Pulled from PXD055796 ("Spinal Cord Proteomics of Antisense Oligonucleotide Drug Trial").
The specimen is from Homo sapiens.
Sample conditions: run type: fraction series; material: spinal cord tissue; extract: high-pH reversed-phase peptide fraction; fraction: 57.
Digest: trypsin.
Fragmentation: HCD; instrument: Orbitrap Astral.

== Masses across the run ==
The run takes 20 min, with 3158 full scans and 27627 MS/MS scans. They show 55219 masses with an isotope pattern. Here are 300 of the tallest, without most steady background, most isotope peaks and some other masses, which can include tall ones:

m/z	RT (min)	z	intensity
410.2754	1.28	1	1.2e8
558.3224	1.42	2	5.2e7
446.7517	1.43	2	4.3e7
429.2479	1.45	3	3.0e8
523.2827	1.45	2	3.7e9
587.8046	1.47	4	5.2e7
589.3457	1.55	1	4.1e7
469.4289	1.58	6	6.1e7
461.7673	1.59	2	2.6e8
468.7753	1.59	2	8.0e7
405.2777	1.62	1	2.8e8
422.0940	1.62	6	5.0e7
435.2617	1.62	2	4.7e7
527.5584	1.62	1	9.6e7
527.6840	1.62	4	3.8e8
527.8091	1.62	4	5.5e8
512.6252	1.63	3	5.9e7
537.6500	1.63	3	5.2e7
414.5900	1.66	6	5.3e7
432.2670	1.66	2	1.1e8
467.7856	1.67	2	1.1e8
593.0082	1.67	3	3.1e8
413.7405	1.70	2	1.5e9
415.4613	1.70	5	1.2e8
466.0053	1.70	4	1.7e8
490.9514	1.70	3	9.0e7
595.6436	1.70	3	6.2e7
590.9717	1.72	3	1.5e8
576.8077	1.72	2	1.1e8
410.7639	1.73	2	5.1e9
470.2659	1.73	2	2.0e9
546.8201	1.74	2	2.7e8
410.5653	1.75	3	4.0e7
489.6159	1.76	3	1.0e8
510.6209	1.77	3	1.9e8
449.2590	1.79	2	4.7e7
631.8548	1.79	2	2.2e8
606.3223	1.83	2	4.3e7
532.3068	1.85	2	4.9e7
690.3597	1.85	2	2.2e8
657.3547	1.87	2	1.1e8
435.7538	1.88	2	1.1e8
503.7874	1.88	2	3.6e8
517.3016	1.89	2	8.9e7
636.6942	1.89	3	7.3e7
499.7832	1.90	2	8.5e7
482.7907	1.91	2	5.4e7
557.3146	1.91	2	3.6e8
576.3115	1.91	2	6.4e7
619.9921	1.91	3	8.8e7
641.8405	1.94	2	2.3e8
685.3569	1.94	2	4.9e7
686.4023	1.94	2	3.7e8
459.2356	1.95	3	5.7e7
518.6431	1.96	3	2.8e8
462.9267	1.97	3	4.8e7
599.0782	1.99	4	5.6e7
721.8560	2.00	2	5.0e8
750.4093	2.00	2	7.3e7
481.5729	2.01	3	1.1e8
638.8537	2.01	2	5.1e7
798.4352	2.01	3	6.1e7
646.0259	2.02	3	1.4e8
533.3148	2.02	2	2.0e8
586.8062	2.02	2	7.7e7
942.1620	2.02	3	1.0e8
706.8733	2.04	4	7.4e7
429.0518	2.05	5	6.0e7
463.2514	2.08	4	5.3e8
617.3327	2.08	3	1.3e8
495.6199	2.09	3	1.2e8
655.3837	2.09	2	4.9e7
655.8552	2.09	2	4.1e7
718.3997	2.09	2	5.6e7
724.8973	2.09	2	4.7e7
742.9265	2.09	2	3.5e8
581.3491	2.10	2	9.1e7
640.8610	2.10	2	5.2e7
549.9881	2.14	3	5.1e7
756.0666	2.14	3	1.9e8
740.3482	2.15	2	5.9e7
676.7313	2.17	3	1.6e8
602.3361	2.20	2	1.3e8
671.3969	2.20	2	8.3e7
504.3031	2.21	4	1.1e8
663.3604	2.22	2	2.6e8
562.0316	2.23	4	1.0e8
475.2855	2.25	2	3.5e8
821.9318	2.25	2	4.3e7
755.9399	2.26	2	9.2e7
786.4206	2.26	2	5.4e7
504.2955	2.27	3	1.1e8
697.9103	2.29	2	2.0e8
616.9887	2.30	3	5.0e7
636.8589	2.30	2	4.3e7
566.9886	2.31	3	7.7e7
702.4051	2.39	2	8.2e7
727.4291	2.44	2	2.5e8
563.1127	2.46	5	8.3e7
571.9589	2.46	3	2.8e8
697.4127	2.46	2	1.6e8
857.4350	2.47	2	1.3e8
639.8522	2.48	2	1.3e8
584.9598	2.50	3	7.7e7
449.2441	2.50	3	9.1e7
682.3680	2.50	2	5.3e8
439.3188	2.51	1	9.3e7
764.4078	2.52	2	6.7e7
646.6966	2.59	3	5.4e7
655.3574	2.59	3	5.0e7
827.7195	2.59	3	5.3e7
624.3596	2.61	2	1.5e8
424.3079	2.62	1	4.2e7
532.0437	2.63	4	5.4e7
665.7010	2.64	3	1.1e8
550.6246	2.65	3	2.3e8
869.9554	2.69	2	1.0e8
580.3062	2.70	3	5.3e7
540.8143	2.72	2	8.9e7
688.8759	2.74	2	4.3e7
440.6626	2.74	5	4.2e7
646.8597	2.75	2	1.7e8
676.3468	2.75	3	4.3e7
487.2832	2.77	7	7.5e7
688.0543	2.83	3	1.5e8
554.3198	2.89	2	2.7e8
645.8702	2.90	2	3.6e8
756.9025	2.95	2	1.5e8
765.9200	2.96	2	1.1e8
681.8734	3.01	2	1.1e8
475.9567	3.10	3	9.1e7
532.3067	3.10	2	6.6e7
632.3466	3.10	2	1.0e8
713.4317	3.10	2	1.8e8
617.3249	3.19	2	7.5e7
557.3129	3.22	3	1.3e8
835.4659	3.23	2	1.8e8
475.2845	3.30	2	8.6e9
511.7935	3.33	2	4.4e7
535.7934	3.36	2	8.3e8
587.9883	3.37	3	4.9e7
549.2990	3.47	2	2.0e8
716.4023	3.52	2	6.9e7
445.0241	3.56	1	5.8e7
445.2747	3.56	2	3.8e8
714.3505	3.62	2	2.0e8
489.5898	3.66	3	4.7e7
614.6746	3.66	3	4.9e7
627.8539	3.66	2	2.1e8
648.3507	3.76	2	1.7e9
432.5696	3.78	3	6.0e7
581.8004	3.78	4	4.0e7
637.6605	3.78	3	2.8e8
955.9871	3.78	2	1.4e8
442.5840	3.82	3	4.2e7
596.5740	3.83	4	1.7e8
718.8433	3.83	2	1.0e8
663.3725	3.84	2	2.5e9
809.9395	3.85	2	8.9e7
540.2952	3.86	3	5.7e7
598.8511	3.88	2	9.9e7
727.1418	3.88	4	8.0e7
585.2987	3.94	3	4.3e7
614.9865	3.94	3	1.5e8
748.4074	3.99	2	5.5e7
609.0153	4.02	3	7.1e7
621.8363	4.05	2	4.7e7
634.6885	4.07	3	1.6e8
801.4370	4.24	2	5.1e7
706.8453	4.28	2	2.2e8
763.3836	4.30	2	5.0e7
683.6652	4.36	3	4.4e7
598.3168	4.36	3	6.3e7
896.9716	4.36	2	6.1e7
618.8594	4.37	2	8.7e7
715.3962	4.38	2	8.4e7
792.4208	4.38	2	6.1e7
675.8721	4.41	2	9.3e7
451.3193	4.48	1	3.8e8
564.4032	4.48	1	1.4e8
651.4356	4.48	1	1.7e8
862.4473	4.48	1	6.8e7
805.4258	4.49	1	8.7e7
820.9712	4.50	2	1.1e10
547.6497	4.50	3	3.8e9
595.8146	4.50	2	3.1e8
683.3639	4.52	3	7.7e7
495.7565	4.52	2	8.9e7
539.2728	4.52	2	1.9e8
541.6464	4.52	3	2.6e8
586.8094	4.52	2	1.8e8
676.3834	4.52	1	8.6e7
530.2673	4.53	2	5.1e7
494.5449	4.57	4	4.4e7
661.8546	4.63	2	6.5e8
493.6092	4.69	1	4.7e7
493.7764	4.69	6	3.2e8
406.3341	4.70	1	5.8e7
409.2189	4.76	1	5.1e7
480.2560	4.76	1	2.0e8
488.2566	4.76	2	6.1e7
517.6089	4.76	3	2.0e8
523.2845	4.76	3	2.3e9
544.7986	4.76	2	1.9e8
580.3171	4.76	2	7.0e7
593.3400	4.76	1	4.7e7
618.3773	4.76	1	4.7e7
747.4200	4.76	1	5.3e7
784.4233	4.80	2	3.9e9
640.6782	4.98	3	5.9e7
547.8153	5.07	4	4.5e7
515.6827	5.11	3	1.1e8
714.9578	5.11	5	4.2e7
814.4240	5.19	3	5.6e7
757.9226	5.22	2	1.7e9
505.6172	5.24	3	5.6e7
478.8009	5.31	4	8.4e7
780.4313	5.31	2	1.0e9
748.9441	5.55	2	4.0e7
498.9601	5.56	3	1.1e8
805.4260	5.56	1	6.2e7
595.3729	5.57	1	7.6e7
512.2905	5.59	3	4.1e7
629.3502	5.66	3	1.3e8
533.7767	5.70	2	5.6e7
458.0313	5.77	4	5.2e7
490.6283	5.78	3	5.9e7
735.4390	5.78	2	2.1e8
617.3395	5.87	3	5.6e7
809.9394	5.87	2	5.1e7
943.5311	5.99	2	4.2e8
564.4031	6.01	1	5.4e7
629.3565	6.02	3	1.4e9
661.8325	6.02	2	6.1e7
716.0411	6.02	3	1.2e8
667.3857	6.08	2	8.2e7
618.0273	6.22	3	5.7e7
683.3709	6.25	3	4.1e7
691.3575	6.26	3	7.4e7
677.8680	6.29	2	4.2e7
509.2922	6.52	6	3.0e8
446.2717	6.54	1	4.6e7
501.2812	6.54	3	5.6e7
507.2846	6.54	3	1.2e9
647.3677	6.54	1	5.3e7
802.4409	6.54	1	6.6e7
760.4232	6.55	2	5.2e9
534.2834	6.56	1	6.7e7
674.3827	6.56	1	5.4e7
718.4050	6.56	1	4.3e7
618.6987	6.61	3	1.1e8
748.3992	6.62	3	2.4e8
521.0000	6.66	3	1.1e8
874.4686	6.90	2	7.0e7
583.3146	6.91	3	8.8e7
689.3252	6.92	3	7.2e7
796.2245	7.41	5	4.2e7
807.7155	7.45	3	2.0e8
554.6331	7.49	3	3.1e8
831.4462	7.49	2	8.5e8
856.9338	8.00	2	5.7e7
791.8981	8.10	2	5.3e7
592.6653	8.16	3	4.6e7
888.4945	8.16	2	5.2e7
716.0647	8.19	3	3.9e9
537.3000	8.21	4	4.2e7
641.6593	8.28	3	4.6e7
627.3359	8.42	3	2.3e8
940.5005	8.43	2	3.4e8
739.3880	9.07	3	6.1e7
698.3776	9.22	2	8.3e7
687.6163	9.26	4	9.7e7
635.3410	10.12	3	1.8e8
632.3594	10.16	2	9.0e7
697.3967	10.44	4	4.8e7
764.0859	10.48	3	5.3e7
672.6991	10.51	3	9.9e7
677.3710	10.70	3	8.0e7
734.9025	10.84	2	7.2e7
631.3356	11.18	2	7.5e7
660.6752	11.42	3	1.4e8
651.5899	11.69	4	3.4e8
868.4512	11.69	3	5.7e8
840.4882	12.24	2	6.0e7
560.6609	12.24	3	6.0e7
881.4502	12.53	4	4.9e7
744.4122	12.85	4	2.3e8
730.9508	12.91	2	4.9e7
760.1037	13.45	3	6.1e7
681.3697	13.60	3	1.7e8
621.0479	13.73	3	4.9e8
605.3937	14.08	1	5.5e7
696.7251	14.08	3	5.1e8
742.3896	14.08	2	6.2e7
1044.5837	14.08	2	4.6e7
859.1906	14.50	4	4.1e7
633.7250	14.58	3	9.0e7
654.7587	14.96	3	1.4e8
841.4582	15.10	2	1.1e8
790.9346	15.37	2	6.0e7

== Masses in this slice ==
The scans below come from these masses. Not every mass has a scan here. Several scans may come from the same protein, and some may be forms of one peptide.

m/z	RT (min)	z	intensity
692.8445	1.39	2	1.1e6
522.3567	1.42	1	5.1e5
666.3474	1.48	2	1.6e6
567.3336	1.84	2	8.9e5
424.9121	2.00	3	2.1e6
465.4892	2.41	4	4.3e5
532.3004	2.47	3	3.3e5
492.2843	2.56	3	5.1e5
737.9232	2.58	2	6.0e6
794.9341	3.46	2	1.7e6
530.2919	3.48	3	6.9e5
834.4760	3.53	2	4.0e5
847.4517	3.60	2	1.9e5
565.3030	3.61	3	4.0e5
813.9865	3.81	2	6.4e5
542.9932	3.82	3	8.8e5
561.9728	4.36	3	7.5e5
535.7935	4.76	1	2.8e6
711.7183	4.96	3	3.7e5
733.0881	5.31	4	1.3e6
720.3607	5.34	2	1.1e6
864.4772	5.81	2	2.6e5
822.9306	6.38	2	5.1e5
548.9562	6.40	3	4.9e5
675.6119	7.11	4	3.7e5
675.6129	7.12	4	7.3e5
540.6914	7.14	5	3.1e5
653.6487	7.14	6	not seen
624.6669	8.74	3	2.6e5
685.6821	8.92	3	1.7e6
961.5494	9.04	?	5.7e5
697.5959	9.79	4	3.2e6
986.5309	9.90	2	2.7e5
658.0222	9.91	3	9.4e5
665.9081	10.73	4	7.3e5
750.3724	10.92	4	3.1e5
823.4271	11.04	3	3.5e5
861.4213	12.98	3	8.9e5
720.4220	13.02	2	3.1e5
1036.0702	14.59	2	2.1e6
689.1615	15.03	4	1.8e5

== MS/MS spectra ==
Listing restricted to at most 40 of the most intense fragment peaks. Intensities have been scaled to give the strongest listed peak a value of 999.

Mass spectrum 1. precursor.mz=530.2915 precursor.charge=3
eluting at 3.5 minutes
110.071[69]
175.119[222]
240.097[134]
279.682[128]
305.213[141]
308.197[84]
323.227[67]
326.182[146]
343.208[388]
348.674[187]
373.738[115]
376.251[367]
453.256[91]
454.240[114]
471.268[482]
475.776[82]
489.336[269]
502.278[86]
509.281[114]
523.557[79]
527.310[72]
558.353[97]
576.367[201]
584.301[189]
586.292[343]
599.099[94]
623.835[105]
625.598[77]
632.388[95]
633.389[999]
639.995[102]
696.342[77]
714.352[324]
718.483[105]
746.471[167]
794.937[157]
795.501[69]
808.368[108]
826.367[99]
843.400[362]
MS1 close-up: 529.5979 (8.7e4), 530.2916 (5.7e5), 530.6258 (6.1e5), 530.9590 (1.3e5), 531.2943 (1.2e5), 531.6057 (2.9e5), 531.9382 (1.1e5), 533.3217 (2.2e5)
Leading candidate: [TMTpro]-AISGLEQDQPAR (confidence 99%)
From: Zinc finger protein ZPR1 (ZPR1, O75312)
Peak assignments: {"175.119": "y1", "343.208": "y3", "471.268": "y4", "586.292": "y5", "714.352": "y6", "843.400": "y7", "376.251": "b1", "489.336": "b2", "576.367": "b3", "633.389": "b4", "746.471": "b5", "326.182": "y3-NH3", "453.256": "y4-H2O", "454.240": "y4-NH3", "696.342": "y6-H2O", "348.674": "y6-H2O++", "826.367": "y7-NH3", "558.353": "b3-H2O", "718.483": "a5", "794.937": "parent++", "305.213": "whole tag"}

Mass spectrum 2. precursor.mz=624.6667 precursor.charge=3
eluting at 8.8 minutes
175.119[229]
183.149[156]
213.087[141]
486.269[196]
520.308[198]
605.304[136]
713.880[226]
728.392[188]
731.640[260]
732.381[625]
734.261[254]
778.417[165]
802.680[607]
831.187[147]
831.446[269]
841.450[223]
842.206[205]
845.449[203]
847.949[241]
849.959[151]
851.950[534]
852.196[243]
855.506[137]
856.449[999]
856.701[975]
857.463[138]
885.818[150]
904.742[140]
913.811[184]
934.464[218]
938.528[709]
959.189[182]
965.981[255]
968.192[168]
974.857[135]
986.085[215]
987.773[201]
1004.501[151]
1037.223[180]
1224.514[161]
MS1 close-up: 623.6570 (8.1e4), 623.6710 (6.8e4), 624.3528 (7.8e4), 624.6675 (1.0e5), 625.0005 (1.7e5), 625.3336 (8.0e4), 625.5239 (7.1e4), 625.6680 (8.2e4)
Leading candidate: [TMTpro]-GASPDMAPILEPVDR (confidence 90%)
From: Protein prune homolog 2 (PRUNE2, Q8WUY3)
Peak assignments: {"175.119": "y1", "486.269": "y4", "728.392": "y6", "938.528": "y8", "520.308": "b3", "732.381": "b5", "934.464": "b7"}

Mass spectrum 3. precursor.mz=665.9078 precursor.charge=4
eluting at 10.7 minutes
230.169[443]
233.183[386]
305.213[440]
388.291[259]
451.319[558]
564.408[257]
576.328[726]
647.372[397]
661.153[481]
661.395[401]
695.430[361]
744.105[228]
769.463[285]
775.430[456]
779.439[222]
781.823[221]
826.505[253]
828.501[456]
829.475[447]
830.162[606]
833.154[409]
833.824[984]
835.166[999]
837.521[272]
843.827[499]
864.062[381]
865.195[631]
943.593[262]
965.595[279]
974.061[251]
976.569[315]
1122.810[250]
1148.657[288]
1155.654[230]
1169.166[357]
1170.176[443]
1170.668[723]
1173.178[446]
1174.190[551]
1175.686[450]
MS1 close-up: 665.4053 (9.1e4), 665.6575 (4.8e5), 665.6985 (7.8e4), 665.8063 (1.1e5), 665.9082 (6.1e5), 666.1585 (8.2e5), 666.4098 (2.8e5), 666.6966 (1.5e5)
Leading candidate: [TMTpro]-GVDAQGTLSK[TMTpro]IFK[TMTpro]LGGR as its M+1 isotope (confidence 50%); or none of these (confidence 50%)
From: Myelin basic protein (MBP, P02686), if the peptide is right
Peak assignments: {"864.062": "y10++", "695.430": "y14+++", "576.328": "b3", "647.372": "b4", "775.430": "b5", "661.153": "parent-H2O++++", "661.395": "parent-NH3++++", "305.213": "whole tag"}

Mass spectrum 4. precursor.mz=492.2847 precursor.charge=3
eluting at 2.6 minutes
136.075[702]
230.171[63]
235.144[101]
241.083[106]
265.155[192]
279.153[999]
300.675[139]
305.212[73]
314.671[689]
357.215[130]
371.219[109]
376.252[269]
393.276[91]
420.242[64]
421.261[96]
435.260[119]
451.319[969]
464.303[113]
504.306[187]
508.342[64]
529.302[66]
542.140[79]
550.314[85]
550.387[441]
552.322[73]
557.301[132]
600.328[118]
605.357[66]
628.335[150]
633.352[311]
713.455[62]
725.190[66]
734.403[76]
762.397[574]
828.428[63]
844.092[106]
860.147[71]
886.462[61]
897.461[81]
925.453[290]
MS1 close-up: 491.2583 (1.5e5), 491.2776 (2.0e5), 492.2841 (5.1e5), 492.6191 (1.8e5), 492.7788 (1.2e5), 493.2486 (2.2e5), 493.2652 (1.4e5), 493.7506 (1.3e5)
Leading candidate: [TMTpro]-AQEEYVK[TMTpro] (confidence 99%)
From: Fructose-bisphosphate aldolase A (ALDOA, P04075)
Peak assignments: {"451.319": "y1", "550.387": "y2", "713.455": "y3", "376.252": "b1", "504.306": "b2", "633.352": "b3", "762.397": "b4", "925.453": "b5", "605.357": "a3", "734.403": "a4", "897.461": "a5", "136.075": "Imm-Y", "305.212": "whole tag"}

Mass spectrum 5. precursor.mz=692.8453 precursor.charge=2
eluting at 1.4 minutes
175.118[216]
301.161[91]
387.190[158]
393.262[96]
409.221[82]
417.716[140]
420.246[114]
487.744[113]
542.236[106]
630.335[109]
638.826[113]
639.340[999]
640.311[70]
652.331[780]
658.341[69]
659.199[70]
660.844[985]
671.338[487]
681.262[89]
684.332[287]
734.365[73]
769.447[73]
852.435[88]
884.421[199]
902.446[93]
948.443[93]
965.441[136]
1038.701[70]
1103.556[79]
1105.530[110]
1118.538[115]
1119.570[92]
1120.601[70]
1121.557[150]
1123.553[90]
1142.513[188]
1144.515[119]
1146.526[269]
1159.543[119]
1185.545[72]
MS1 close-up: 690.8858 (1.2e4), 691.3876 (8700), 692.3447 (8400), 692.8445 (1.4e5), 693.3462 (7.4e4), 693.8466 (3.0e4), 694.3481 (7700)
Leading candidate: unknown

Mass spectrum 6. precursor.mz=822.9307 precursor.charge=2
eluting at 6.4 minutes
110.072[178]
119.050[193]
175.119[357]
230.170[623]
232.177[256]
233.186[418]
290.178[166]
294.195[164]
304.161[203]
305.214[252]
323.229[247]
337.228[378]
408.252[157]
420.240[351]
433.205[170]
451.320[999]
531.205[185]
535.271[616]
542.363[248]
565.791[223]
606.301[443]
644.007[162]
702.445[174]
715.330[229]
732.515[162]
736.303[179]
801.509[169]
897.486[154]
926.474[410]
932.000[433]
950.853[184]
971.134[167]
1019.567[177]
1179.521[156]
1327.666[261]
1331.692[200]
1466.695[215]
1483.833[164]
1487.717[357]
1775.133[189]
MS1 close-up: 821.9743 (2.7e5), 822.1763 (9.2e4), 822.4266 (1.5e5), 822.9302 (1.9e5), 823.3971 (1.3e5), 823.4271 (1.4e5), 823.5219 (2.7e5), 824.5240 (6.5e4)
Leading candidate: [TMTpro]-DDAIC[Carbamidomethyl]EWK[TMTpro] (confidence 98%)
From: Nucleoside diphosphate kinase homolog 7 (NME7, Q9Y5B8)
Peak assignments: {"451.320": "y1", "926.474": "y4", "420.240": "b1", "535.271": "b2", "606.301": "b3", "305.214": "whole tag"}

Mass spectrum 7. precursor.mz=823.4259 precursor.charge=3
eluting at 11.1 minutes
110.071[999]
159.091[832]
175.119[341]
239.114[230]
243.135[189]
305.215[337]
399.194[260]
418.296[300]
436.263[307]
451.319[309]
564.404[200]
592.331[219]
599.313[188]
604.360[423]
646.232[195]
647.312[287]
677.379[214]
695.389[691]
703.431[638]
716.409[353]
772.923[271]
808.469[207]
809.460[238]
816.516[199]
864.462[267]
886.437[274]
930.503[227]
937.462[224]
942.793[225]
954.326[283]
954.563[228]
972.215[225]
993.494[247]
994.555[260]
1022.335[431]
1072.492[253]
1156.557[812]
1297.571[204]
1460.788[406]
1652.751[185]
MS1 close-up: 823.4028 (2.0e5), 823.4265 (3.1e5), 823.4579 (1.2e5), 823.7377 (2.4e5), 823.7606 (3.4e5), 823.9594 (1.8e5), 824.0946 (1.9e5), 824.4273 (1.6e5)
Leading candidate: [TMTpro]-LADVLEETHYENGEYIIR (confidence 99%)
From: Isoform Beta of cGMP-dependent protein kinase 1 (PRKG1, Q13976-2) (or a close relative)
Peak assignments: {"175.119": "y1", "864.462": "y7", "993.494": "y8", "1156.557": "y9", "647.312": "y10++", "1652.751": "y13", "418.296": "b1", "604.360": "b3", "703.431": "b4", "816.516": "b5", "110.071": "Imm-H", "305.215": "whole tag"}

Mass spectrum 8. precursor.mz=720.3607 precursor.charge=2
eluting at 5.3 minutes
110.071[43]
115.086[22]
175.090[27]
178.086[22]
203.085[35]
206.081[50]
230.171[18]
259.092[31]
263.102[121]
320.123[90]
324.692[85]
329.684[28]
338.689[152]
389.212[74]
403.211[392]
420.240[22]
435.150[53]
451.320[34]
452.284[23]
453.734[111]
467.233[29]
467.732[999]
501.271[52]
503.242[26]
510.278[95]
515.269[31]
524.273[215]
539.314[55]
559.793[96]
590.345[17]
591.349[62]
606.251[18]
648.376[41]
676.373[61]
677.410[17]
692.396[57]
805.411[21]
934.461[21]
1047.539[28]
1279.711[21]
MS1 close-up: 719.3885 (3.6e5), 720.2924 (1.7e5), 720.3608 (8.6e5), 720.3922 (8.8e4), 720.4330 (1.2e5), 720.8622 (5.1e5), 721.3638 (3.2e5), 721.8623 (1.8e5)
Leading candidate: [TMTpro]-FSHEEIAMAT (confidence 99%)
From: Fructose-bisphosphate aldolase A (ALDOA, P04075)
Peak assignments: {"452.284": "b1", "539.314": "b2", "676.373": "b3", "805.411": "b4", "934.461": "b5", "467.732": "b5++", "1047.539": "b6", "524.273": "b6++", "559.793": "b7++", "515.269": "b6-H2O++", "648.376": "a3", "175.090": "int(AM-CO)", "203.085": "int(AM)", "259.092": "int(EE)", "110.071": "Imm-H"}

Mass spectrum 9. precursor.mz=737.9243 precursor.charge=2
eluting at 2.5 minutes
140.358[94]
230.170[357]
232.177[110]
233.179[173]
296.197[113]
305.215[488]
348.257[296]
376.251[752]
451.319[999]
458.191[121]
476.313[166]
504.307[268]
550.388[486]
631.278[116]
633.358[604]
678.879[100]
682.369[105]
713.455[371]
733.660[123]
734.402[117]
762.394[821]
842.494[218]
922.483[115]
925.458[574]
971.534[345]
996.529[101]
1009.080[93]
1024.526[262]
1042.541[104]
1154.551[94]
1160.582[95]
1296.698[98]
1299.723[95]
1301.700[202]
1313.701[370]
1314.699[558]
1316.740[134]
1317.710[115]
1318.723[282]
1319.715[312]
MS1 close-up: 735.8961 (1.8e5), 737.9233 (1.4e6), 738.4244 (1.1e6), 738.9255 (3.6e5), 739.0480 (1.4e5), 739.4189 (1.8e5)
The same neutral mass as scan 4, at another charge and at about the same time. Recurring here: scan 4's b1, b2, b4, b5, y1, y2 and y3.
Leading candidate: [TMTpro]-AQEEYVK[TMTpro] (confidence 99%)
From: Fructose-bisphosphate aldolase A (ALDOA, P04075)
Peak assignments: {"451.319": "y1", "550.388": "y2", "713.455": "y3", "842.494": "y4", "971.534": "y5", "376.251": "b1", "504.307": "b2", "762.394": "b4", "925.458": "b5", "1024.526": "b6", "348.257": "a1", "476.313": "a2", "734.402": "a4", "996.529": "a6", "305.215": "whole tag"}

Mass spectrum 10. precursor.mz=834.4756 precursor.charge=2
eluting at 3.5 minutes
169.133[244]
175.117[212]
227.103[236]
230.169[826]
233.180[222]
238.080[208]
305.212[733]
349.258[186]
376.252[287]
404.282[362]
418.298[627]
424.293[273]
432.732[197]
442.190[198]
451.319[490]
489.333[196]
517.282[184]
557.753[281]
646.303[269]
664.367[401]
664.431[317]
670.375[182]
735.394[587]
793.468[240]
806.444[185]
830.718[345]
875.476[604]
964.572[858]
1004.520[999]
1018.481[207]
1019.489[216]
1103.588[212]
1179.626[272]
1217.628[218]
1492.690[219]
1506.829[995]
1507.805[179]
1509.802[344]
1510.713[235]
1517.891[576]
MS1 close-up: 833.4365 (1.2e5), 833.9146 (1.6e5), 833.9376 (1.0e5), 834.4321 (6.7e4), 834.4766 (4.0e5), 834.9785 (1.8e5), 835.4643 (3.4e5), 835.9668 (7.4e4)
Leading candidate: [TMTpro]-LAEEQEVNK[TMTpro] (confidence 99%)
From: Bargin (BARGIN, Q6ZT62) (or a close relative)
Peak assignments: {"451.319": "y1", "664.431": "y3", "793.468": "y4", "1179.626": "y7", "418.298": "b1", "489.333": "b2", "875.476": "b5", "1004.520": "b6", "1103.588": "b7", "1217.628": "b8", "517.282": "y6-NH3++", "305.212": "whole tag"}

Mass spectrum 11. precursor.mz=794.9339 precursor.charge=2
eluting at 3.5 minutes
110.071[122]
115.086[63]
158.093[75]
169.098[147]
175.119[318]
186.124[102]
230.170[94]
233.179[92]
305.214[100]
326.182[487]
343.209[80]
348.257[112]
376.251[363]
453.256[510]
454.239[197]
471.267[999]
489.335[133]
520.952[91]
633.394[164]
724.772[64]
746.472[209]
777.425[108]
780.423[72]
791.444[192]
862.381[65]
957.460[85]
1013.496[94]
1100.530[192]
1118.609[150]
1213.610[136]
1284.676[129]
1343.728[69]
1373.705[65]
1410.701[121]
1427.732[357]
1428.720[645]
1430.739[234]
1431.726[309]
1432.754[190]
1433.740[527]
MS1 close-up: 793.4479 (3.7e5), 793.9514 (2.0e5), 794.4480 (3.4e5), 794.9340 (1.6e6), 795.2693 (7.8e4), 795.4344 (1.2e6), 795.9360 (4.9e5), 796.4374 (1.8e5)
Same neutral mass as scan 1, in a different charge state and at about the same time. The peaks in common include scan 1's b1, b2, b4, b5, y1, y3 and y4.
Leading candidate: [TMTpro]-AISGLEQDQPAR (confidence 99%)
From: Zinc finger protein ZPR1 (ZPR1, O75312)
Peak assignments: {"175.119": "y1", "343.209": "y3", "471.267": "y4", "1013.496": "y9", "1100.530": "y10", "1213.610": "y11", "376.251": "b1", "489.335": "b2", "633.394": "b4", "746.472": "b5", "1118.609": "b8", "1343.728": "b10", "158.093": "y1-NH3", "326.182": "y3-NH3", "453.256": "y4-H2O", "454.239": "y4-NH3", "348.257": "a1", "169.098": "int(PA)", "305.214": "whole tag"}

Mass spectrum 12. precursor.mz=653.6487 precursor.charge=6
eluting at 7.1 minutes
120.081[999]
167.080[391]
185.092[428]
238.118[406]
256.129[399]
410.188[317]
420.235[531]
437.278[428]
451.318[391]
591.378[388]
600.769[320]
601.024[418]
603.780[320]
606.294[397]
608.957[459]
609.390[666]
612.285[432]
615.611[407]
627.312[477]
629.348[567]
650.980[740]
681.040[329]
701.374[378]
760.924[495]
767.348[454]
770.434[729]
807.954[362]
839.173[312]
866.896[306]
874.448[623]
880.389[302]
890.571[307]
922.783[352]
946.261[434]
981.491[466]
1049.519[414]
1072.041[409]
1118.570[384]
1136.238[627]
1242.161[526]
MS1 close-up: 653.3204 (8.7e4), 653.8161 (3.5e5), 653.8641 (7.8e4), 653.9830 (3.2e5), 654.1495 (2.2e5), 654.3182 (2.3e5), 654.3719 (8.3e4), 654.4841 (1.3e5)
Leading candidate: [Acetyl]-AEPSAATQSHSISSSSFGAEPSAPGGGGSPGAC[Carbamidomethyl]PALGTK[TMTpro] (confidence 60%); or none of these (confidence 40%)
From: Reticulon-3 (RTN3, O95197), if the peptide is right
Peak assignments: {"451.318": "y1", "609.390": "y3", "890.571": "y6", "1072.041": "y21++", "591.378": "y3-H2O", "437.278": "y6-NH3++", "629.348": "y10-H2O++", "701.374": "y12-H2O++", "238.118": "int(PSA-H2O)", "256.129": "int(PSA)", "120.081": "Imm-F"}

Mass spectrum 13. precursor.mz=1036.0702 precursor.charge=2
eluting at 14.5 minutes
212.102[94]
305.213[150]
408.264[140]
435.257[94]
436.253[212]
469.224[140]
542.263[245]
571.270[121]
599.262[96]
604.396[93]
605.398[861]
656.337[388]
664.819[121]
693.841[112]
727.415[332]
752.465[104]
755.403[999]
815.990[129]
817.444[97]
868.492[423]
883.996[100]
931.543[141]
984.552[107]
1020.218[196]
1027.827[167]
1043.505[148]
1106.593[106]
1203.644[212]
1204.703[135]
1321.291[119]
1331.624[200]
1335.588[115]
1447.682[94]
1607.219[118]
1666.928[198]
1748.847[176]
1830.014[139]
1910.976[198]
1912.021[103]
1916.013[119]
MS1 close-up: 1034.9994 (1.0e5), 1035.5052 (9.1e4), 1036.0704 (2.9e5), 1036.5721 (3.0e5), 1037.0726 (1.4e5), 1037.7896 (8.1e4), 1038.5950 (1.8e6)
Leading candidate: [TMTpro]-MYGVLPWN[Ammonia-loss]AFPGK[TMTpro] (confidence 70%); or none of these (confidence 30%)
From: Myelin proteolipid protein (PLP1, P60201), if the peptide is right
Peak assignments: {"605.398": "y3", "752.465": "y4", "1106.593": "y7", "1203.644": "y8", "436.253": "b1", "656.337": "b3", "755.403": "b4", "868.492": "b5", "408.264": "a1", "727.415": "a4", "599.262": "int(PWN[Ammonia-loss]AF)", "305.213": "whole tag"}

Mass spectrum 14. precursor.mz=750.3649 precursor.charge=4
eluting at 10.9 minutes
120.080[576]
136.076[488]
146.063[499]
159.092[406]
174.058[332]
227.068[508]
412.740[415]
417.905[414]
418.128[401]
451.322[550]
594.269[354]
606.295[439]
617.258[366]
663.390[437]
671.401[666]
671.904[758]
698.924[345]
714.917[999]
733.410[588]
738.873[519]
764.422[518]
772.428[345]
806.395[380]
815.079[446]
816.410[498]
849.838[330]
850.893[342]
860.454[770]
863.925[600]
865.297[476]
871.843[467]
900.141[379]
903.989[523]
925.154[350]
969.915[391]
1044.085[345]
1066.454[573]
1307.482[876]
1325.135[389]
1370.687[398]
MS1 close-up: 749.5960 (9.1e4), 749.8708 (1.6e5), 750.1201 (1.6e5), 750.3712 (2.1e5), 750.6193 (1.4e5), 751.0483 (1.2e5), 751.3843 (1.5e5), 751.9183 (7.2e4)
Leading candidate: not identified

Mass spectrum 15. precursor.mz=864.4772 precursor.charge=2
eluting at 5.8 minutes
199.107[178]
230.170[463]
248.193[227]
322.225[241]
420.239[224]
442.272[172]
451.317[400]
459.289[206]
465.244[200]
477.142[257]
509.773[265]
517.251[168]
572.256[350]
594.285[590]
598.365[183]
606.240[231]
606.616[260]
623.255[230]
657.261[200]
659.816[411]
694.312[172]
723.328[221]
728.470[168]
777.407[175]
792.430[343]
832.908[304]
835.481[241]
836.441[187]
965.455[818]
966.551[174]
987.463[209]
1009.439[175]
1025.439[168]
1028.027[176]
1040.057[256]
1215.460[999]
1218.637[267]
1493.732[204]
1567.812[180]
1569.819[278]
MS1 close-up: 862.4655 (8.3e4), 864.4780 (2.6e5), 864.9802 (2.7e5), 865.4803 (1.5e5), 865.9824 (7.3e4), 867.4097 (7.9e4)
Leading candidate: [TMTpro]-C[Carbamidomethyl]EELEAQLK[TMTpro] (confidence 98%)
From: Coiled-coil domain-containing protein 92 (CCDC92, Q53HC0)
Peak assignments: {"451.317": "y1", "465.244": "b1", "594.285": "b2", "723.328": "b3", "965.455": "b5"}

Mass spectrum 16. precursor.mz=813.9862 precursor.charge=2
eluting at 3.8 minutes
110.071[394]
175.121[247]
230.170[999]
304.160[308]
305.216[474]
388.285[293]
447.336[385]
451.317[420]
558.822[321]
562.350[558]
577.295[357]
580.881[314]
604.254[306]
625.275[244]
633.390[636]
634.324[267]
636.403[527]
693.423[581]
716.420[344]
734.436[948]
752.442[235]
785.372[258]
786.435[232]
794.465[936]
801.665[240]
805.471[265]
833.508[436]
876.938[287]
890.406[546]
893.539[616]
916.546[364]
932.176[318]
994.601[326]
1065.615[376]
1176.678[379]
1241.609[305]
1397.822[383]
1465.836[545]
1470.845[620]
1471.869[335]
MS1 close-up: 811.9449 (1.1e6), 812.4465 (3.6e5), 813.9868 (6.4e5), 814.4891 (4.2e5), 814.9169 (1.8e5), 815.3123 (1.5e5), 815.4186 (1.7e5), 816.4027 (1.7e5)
Leading candidate: [TMTpro]-GLSATVTGGQK[TMTpro] (confidence 99%)
From: Myelin proteolipid protein (PLP1, P60201)
Peak assignments: {"451.317": "y1", "636.403": "y3", "693.423": "y4", "794.465": "y5", "893.539": "y6", "994.601": "y7", "1065.615": "y8", "562.350": "b3", "633.390": "b4", "734.436": "b5", "833.508": "b6", "716.420": "b5-H2O", "916.546": "b7-H2O", "805.471": "parent-NH3++", "305.216": "whole tag"}

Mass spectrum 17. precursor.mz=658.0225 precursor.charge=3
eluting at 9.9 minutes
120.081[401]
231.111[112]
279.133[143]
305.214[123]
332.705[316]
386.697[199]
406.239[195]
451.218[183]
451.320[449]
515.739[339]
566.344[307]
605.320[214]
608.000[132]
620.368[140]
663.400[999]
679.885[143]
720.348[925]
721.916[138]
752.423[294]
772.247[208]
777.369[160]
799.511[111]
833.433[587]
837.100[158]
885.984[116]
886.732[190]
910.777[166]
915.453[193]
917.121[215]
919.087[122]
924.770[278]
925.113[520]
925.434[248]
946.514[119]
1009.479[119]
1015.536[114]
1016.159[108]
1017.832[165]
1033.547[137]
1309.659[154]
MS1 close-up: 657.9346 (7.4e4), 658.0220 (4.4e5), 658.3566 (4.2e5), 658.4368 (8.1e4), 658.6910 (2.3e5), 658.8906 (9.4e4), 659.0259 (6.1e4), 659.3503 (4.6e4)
Leading candidate: [TMTpro]-ANDDLLSEFPDK[TMTpro] (confidence 99%)
From: Disks large homolog 4 (DLG4, P78352)
Peak assignments: {"451.320": "y1", "566.344": "y2", "663.400": "y3", "605.320": "b3", "720.348": "b4", "833.433": "b5", "946.514": "b6", "1033.547": "b7", "1309.659": "b9", "1015.536": "b7-H2O", "120.081": "Imm-F", "305.214": "whole tag"}

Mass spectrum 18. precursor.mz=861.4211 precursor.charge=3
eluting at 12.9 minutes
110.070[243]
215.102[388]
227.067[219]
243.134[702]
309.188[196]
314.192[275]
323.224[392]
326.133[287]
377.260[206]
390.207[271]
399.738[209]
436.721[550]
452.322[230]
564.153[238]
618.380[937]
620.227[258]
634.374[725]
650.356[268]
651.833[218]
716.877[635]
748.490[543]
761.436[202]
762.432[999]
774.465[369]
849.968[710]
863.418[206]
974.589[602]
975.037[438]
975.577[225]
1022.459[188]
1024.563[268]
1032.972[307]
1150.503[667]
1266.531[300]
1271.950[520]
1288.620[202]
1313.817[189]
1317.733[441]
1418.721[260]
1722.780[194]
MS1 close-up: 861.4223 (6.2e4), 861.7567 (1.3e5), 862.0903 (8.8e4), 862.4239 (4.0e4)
Leading candidate: [TMTpro]-TLDQVLEDVDQC[Carbamidomethyl]C[Carbamidomethyl]QALSQR (confidence 90%)
From: Metaxin-2 (MTX2, O75431)
Peak assignments: {"390.207": "y3", "1022.459": "y8", "1150.503": "y9", "634.374": "b3", "762.432": "b4", "974.589": "b6", "1317.733": "b9", "564.153": "int(DQC[Carbamidomethyl]C[Carbamidomethyl])"}

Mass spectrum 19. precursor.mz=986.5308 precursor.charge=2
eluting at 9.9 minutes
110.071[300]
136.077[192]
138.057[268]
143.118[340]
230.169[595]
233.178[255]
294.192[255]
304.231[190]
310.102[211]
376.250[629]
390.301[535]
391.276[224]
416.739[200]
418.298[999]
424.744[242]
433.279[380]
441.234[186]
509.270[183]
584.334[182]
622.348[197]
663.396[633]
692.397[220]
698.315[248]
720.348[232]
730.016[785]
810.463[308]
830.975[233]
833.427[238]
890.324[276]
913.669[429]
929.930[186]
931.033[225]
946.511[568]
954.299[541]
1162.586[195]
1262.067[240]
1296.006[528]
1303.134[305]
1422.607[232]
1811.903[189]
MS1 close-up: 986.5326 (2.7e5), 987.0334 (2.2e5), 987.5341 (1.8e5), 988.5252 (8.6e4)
Same neutral mass as scan 17, at another charge and at about the same time. Recurring here: scan 17's b4, b5, b6 and y3.
Leading candidate: [TMTpro]-ANDDLLSEFPDK[TMTpro] (confidence 99%)
From: Disks large homolog 4 (DLG4, P78352)
Peak assignments: {"663.396": "y3", "810.463": "y4", "376.250": "b1", "720.348": "b4", "833.427": "b5", "946.511": "b6", "1162.586": "b8"}

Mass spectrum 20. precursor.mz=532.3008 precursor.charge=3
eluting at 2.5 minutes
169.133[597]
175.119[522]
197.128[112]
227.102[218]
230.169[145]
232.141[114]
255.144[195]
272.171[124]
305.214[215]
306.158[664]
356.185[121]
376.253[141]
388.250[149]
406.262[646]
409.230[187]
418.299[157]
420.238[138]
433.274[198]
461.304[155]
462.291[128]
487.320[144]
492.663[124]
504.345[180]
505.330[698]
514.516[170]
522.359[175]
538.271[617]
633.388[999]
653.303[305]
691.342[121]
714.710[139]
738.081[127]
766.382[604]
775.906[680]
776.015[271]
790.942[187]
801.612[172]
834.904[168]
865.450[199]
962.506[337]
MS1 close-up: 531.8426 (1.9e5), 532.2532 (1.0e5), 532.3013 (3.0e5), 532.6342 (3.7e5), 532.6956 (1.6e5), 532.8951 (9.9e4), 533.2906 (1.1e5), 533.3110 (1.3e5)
Leading candidate: [TMTpro]-TVQPVLDEHPR (confidence 99%)
From: Dedicator of cytokinesis protein 2 (DOCK2, Q92608)
Peak assignments: {"175.119": "y1", "272.171": "y2", "409.230": "y3", "538.271": "y4", "653.303": "y5", "766.382": "y6", "865.450": "y7", "962.506": "y8", "406.262": "b1", "505.330": "b2", "633.388": "b3", "255.144": "y2-NH3", "487.320": "b2-H2O", "169.133": "int(PV-CO)", "197.128": "int(PV)", "691.342": "int(PVLDEH)", "305.214": "whole tag"}

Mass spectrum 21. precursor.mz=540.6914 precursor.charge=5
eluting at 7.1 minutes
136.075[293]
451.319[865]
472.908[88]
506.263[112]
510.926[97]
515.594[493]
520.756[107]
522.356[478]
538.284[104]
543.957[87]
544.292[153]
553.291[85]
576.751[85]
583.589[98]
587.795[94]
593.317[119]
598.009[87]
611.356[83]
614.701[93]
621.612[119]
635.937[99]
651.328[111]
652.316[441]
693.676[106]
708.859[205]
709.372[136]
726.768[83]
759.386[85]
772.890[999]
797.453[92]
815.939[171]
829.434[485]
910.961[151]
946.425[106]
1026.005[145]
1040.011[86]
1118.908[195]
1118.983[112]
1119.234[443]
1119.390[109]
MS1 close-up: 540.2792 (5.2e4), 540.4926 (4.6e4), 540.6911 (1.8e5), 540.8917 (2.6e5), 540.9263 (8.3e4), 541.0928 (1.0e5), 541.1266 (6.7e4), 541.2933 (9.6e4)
Leading candidate: [TMTpro]-NAEFDRHEIQIYEEVAK[TMTpro] (confidence 99%)
From: Protein PALS2 (PALS2, Q9NZW5)
Peak assignments: {"451.319": "y1", "522.356": "y2", "587.795": "b7++", "652.316": "b8++", "708.859": "b9++", "472.908": "b9+++", "772.890": "b10++", "515.594": "b10+++", "829.434": "b11++", "553.291": "b11+++", "910.961": "b12++", "1040.011": "b14++", "693.676": "b14+++", "136.075": "Imm-Y"}

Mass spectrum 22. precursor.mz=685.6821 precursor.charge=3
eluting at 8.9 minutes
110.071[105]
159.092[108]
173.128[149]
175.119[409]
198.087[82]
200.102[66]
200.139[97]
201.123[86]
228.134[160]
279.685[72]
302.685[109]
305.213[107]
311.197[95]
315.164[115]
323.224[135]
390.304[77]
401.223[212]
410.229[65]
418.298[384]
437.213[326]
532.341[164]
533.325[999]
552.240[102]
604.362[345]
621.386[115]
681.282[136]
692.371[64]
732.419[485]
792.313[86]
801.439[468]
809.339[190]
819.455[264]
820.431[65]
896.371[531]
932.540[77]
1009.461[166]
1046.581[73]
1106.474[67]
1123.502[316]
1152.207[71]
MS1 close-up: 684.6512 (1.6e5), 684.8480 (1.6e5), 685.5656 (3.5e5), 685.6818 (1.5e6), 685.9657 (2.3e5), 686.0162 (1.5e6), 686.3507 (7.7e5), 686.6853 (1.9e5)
Leading candidate: [TMTpro]-LDAQSLNLSQEDFDR (confidence 99%)
From: Rab5 GDP/GTP exchange factor (RABGEF1, Q9UJ41)
Peak assignments: {"175.119": "y1", "437.213": "y3", "552.240": "y4", "681.282": "y5", "809.339": "y6", "896.371": "y7", "1009.461": "y8", "1123.502": "y9", "418.298": "b1", "533.325": "b2", "604.362": "b3", "732.419": "b4", "819.455": "b5", "932.540": "b6", "1046.581": "b7", "792.313": "y6-NH3", "1106.474": "y9-NH3", "801.439": "b5-H2O", "390.304": "a1", "173.128": "int(SL-CO)", "200.102": "int(AQ)", "200.139": "int(LN-CO)", "201.123": "int(SL)", "228.134": "int(LN)", "315.164": "int(SLN)", "305.213": "whole tag"}

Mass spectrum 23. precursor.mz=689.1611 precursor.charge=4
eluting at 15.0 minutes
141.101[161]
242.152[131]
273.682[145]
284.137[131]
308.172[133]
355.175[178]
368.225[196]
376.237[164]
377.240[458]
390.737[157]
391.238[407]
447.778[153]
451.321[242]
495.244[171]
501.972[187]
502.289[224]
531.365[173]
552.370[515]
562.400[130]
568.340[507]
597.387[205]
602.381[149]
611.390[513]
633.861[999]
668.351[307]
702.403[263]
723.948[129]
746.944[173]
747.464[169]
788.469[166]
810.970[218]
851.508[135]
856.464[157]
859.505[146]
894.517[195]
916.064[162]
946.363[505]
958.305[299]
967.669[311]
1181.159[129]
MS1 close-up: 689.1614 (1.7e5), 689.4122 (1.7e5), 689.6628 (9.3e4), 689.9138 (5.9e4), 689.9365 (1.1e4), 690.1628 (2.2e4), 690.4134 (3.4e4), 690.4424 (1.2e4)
Leading candidate: [TMTpro]-LQPHLLEMLIQLPANSVTK[TMTpro] (confidence 90%)
From: GPI-anchor transamidase component PIGT (PIGT, Q969N2)
Peak assignments: {"451.321": "y1", "552.370": "y2", "390.737": "b4++", "568.340": "b7++", "633.861": "b8++", "746.944": "b10++", "810.970": "b11++", "502.289": "y7-NH3++"}

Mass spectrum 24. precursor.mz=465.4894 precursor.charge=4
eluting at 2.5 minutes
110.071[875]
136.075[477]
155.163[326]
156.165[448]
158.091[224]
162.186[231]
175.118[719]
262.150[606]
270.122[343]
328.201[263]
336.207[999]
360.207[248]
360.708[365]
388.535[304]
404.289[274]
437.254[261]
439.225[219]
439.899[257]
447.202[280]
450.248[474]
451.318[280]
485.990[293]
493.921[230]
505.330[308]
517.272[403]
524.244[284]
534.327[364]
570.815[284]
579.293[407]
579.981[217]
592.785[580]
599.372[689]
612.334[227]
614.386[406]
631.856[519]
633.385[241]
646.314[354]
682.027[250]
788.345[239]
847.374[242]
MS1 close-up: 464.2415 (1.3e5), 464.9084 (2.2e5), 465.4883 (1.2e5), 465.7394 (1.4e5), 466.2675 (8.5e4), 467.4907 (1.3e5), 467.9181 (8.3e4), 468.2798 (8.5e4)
Leading candidate: [TMTpro]-ISQEHLADHFDSR (confidence 99%)
From: 1-phosphatidylinositol 4,5-bisphosphate phosphodiesterase gamma-1 (PLCG1, P19174)
Peak assignments: {"175.118": "y1", "262.150": "y2", "524.244": "y4", "847.374": "y7", "505.330": "b2", "633.385": "b3", "450.248": "b5++", "158.091": "y1-NH3", "110.071": "Imm-H"}

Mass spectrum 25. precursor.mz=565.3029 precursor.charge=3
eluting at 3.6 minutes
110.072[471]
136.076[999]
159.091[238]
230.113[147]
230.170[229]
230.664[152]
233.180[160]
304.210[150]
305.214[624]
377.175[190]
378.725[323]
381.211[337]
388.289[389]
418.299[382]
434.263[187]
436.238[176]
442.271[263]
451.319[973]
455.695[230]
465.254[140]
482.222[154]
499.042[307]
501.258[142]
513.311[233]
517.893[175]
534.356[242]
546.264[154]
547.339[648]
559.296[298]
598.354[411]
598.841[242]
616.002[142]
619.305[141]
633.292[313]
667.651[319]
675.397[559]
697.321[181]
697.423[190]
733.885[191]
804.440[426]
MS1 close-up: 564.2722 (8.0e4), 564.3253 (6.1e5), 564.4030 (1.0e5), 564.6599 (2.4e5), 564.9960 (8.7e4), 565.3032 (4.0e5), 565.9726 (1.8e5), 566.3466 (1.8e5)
Leading candidate: [TMTpro]-LEQEEYM[Oxidation]K[TMTpro] (confidence 99%)
From: Unconventional myosin-Va (MYO5A, Q9Y4I1) (or a close relative)
Peak assignments: {"451.319": "y1", "598.354": "y2", "381.211": "y3++", "418.299": "b1", "547.339": "b2", "675.397": "b3", "804.440": "b4", "534.356": "y2-CH4SO", "697.423": "y3-CH4SO", "559.296": "parent-H2O+++", "136.076": "Imm-Y", "305.214": "whole tag"}

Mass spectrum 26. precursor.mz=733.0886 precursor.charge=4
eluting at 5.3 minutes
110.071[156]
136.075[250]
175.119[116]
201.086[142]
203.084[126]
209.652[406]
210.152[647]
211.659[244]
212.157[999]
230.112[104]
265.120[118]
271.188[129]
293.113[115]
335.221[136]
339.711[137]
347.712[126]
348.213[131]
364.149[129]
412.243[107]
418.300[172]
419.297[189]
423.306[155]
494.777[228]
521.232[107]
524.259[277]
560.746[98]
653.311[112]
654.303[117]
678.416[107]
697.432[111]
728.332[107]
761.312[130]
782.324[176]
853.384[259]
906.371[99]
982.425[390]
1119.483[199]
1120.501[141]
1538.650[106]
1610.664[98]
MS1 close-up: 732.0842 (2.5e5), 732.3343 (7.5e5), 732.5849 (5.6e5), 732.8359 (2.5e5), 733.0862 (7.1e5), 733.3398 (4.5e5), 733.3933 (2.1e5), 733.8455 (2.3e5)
Leading candidate: no peptide assigned

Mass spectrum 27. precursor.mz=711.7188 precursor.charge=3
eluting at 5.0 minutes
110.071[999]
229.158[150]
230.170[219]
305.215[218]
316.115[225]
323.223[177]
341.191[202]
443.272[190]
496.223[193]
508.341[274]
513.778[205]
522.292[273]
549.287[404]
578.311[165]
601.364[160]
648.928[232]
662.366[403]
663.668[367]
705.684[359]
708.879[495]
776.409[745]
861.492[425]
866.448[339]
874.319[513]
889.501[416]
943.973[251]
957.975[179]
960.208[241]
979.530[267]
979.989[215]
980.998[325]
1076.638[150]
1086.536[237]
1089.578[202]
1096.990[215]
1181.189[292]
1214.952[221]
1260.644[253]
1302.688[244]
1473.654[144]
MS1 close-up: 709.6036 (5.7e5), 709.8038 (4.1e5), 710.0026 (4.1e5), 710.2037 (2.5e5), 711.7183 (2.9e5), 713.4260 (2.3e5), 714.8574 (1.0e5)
Leading candidate: [TMTpro]-DEINLHQLNDEGK[TMTpro] (confidence 99%)
From: Protein prune homolog 2 (PRUNE2, Q8WUY3)
Peak assignments: {"508.341": "y2", "866.448": "y5", "979.530": "y6", "549.287": "b2", "662.366": "b3", "776.409": "b4", "889.501": "b5", "513.778": "b6++", "1089.578": "y7-H2O", "110.071": "Imm-H", "305.215": "whole tag"}

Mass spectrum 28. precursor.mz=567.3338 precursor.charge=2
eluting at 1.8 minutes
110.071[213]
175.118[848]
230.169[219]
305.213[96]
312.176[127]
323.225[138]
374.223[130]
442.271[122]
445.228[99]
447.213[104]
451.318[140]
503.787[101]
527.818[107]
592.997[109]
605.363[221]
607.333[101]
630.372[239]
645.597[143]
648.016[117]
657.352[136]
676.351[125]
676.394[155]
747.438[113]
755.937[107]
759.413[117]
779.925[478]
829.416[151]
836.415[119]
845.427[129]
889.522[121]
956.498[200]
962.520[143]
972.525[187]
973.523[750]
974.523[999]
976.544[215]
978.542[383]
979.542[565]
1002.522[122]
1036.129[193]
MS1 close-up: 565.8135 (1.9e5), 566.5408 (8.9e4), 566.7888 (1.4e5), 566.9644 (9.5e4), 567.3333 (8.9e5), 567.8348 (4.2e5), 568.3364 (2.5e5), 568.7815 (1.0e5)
Leading candidate: [TMTpro]-AEVAAAAAR (confidence 60%); or none of these (confidence 40%)
From: Ubiquitin-like modifier-activating enzyme 7 (UBA7, P41226), if the peptide is right
Peak assignments: {"175.118": "y1", "305.213": "whole tag"}

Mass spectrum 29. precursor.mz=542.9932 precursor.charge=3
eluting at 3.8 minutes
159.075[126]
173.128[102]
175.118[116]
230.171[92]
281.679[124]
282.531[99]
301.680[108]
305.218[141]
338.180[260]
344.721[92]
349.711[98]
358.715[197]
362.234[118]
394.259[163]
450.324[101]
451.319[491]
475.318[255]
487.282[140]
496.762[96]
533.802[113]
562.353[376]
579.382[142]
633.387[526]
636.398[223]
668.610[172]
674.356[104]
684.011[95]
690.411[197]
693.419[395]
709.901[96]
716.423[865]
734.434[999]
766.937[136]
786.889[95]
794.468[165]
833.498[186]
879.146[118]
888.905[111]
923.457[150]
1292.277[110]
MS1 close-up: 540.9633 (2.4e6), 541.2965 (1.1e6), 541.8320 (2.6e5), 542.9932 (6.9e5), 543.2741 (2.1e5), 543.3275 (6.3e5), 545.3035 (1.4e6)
The same neutral mass as scan 16, in a different charge state and at about the same time. Shared peaks include scan 16's b3, b4, b5, b6, y1, y3, y4 and y5.
Leading candidate: [TMTpro]-GLSATVTGGQK[TMTpro] (confidence 99%)
From: Myelin proteolipid protein (PLP1, P60201)
Peak assignments: {"451.319": "y1", "579.382": "y2", "636.398": "y3", "693.419": "y4", "794.468": "y5", "362.234": "b1", "475.318": "b2", "562.353": "b3", "633.387": "b4", "734.434": "b5", "833.498": "b6", "281.679": "y2-NH3++", "716.423": "b5-H2O", "159.075": "int(SA)"}

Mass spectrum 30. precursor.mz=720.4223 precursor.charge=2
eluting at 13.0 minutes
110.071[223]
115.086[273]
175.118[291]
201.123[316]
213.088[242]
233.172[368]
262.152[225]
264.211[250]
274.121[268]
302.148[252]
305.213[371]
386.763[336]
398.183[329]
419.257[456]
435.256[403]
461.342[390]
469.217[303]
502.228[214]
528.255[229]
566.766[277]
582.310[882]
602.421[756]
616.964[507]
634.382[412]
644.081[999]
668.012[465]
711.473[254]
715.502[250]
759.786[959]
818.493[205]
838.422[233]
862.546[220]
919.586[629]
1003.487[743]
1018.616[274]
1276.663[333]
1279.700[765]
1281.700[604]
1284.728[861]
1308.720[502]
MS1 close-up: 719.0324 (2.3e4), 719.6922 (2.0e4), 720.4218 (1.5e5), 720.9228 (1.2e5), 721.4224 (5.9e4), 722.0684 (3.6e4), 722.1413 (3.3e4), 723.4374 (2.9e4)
Leading candidate: [TMTpro]-ALILGFMAGSR (confidence 99%)
From: Negative elongation factor A (NELFA, Q9H3P2)
Peak assignments: {"175.118": "y1", "262.152": "y2", "838.422": "y8", "602.421": "b3", "715.502": "b4", "919.586": "b6", "302.148": "y3-NH3", "461.342": "a2", "305.213": "whole tag"}

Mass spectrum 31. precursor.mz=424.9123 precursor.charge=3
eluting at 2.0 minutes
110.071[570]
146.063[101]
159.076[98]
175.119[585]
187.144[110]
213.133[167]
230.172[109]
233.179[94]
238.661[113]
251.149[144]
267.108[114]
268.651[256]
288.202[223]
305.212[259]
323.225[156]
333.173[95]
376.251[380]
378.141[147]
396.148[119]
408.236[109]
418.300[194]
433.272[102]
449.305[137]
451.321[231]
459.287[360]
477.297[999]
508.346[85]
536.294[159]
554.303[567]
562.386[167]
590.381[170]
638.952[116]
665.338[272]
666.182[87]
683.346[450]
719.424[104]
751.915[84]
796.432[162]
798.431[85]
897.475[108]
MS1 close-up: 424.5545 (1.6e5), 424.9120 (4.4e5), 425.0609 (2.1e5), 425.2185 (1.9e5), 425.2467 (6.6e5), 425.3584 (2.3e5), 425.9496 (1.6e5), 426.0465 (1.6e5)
Leading candidate: [TMTpro]-ATLEEHLR (confidence 99%)
From: Centrosomal protein of 170 kDa (CEP170, Q5SW79)
Peak assignments: {"175.119": "y1", "288.202": "y2", "213.133": "y3++", "554.303": "y4", "683.346": "y5", "796.432": "y6", "897.475": "y7", "376.251": "b1", "477.297": "b2", "590.381": "b3", "719.424": "b4", "408.236": "y3-NH3", "536.294": "y4-H2O", "268.651": "y4-H2O++", "665.338": "y5-H2O", "333.173": "y5-H2O++", "459.287": "b2-H2O", "449.305": "a2", "562.386": "a3", "251.149": "int(HL)", "267.108": "int(EH)", "378.141": "int(EEH-H2O)", "396.148": "int(EEH)", "110.071": "Imm-H", "305.212": "whole tag"}

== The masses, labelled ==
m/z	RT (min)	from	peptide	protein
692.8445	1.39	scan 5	unknown	-
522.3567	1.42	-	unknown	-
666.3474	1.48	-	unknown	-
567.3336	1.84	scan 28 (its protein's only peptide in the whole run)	[TMTpro]-AEVAAAAAR (uncertain)	UBA7, if the peptide is right (rests on one peptide)
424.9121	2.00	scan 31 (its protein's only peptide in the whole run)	[TMTpro]-ATLEEHLR	CEP170 (rests on one peptide)
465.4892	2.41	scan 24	[TMTpro]-ISQEHLADHFDSR	PLCG1
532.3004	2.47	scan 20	[TMTpro]-TVQPVLDEHPR	DOCK2
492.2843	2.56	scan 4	[TMTpro]-AQEEYVK[TMTpro]	ALDOA
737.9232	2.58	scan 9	[TMTpro]-AQEEYVK[TMTpro]	ALDOA
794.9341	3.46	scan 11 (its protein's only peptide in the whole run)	[TMTpro]-AISGLEQDQPAR	ZPR1 (rests on one peptide)
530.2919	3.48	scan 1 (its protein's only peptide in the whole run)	[TMTpro]-AISGLEQDQPAR	ZPR1 (rests on one peptide)
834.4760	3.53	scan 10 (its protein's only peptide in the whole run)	[TMTpro]-LAEEQEVNK[TMTpro]	BARGIN (or a close relative) (rests on one peptide)
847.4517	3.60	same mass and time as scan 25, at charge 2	[TMTpro]-LEQEEYM[Oxidation]K[TMTpro]	MYO5A (or a close relative)
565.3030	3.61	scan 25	[TMTpro]-LEQEEYM[Oxidation]K[TMTpro]	MYO5A (or a close relative)
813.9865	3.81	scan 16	[TMTpro]-GLSATVTGGQK[TMTpro]	PLP1
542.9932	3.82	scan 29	[TMTpro]-GLSATVTGGQK[TMTpro]	PLP1
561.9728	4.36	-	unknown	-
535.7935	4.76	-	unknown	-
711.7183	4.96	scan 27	[TMTpro]-DEINLHQLNDEGK[TMTpro]	PRUNE2
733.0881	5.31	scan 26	unknown	-
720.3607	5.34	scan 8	[TMTpro]-FSHEEIAMAT	ALDOA
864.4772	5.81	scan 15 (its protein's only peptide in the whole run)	[TMTpro]-C[Carbamidomethyl]EELEAQLK[TMTpro]	CCDC92 (rests on one peptide)
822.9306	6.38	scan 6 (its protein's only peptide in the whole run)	[TMTpro]-DDAIC[Carbamidomethyl]EWK[TMTpro]	NME7 (rests on one peptide)
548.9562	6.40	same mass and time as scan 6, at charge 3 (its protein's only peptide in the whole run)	[TMTpro]-DDAIC[Carbamidomethyl]EWK[TMTpro]	NME7 (rests on one peptide)
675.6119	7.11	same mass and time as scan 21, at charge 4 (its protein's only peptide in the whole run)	[TMTpro]-NAEFDRHEIQIYEEVAK[TMTpro]	PALS2 (rests on one peptide)
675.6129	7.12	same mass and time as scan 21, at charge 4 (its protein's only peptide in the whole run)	[TMTpro]-NAEFDRHEIQIYEEVAK[TMTpro]	PALS2 (rests on one peptide)
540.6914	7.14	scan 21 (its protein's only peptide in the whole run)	[TMTpro]-NAEFDRHEIQIYEEVAK[TMTpro]	PALS2 (rests on one peptide)
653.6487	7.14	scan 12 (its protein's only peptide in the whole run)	[Acetyl]-AEPSAATQSHSISSSSFGAEPSAPGGGGSPGAC[Carbamidomethyl]PALGTK[TMTpro] (uncertain)	RTN3, if the peptide is right (rests on one peptide)
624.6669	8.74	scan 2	[TMTpro]-GASPDMAPILEPVDR	PRUNE2
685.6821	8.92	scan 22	[TMTpro]-LDAQSLNLSQEDFDR	RABGEF1
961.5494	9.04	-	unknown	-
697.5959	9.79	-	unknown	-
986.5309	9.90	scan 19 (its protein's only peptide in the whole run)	[TMTpro]-ANDDLLSEFPDK[TMTpro]	DLG4 (rests on one peptide)
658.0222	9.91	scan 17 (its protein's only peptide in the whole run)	[TMTpro]-ANDDLLSEFPDK[TMTpro]	DLG4 (rests on one peptide)
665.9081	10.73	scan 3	[TMTpro]-GVDAQGTLSK[TMTpro]IFK[TMTpro]LGGR as its M+1 isotope (uncertain)	MBP, if the peptide is right
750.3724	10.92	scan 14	unknown	-
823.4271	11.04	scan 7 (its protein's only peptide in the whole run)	[TMTpro]-LADVLEETHYENGEYIIR	PRKG1 (or a close relative) (rests on one peptide)
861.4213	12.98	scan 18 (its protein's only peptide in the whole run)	[TMTpro]-TLDQVLEDVDQC[Carbamidomethyl]C[Carbamidomethyl]QALSQR	MTX2 (rests on one peptide)
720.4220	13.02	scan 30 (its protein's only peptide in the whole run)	[TMTpro]-ALILGFMAGSR	NELFA (rests on one peptide)
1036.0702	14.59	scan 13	[TMTpro]-MYGVLPWN[Ammonia-loss]AFPGK[TMTpro] (uncertain)	PLP1, if the peptide is right
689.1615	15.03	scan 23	[TMTpro]-LQPHLLEMLIQLPANSVTK[TMTpro]	PIGT

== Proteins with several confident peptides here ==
- Scans 2 and 27: 2 peptides of Protein prune homolog 2 (PRUNE2, Q8WUY3). These scans cover residues 90-102 and 2209-2223 of its 3088 residues.
- Scans 4, 8 and 9: 2 peptides of Fructose-bisphosphate aldolase A (ALDOA, P04075). These scans cover residues 244-253 and 324-330 of its 364 residues.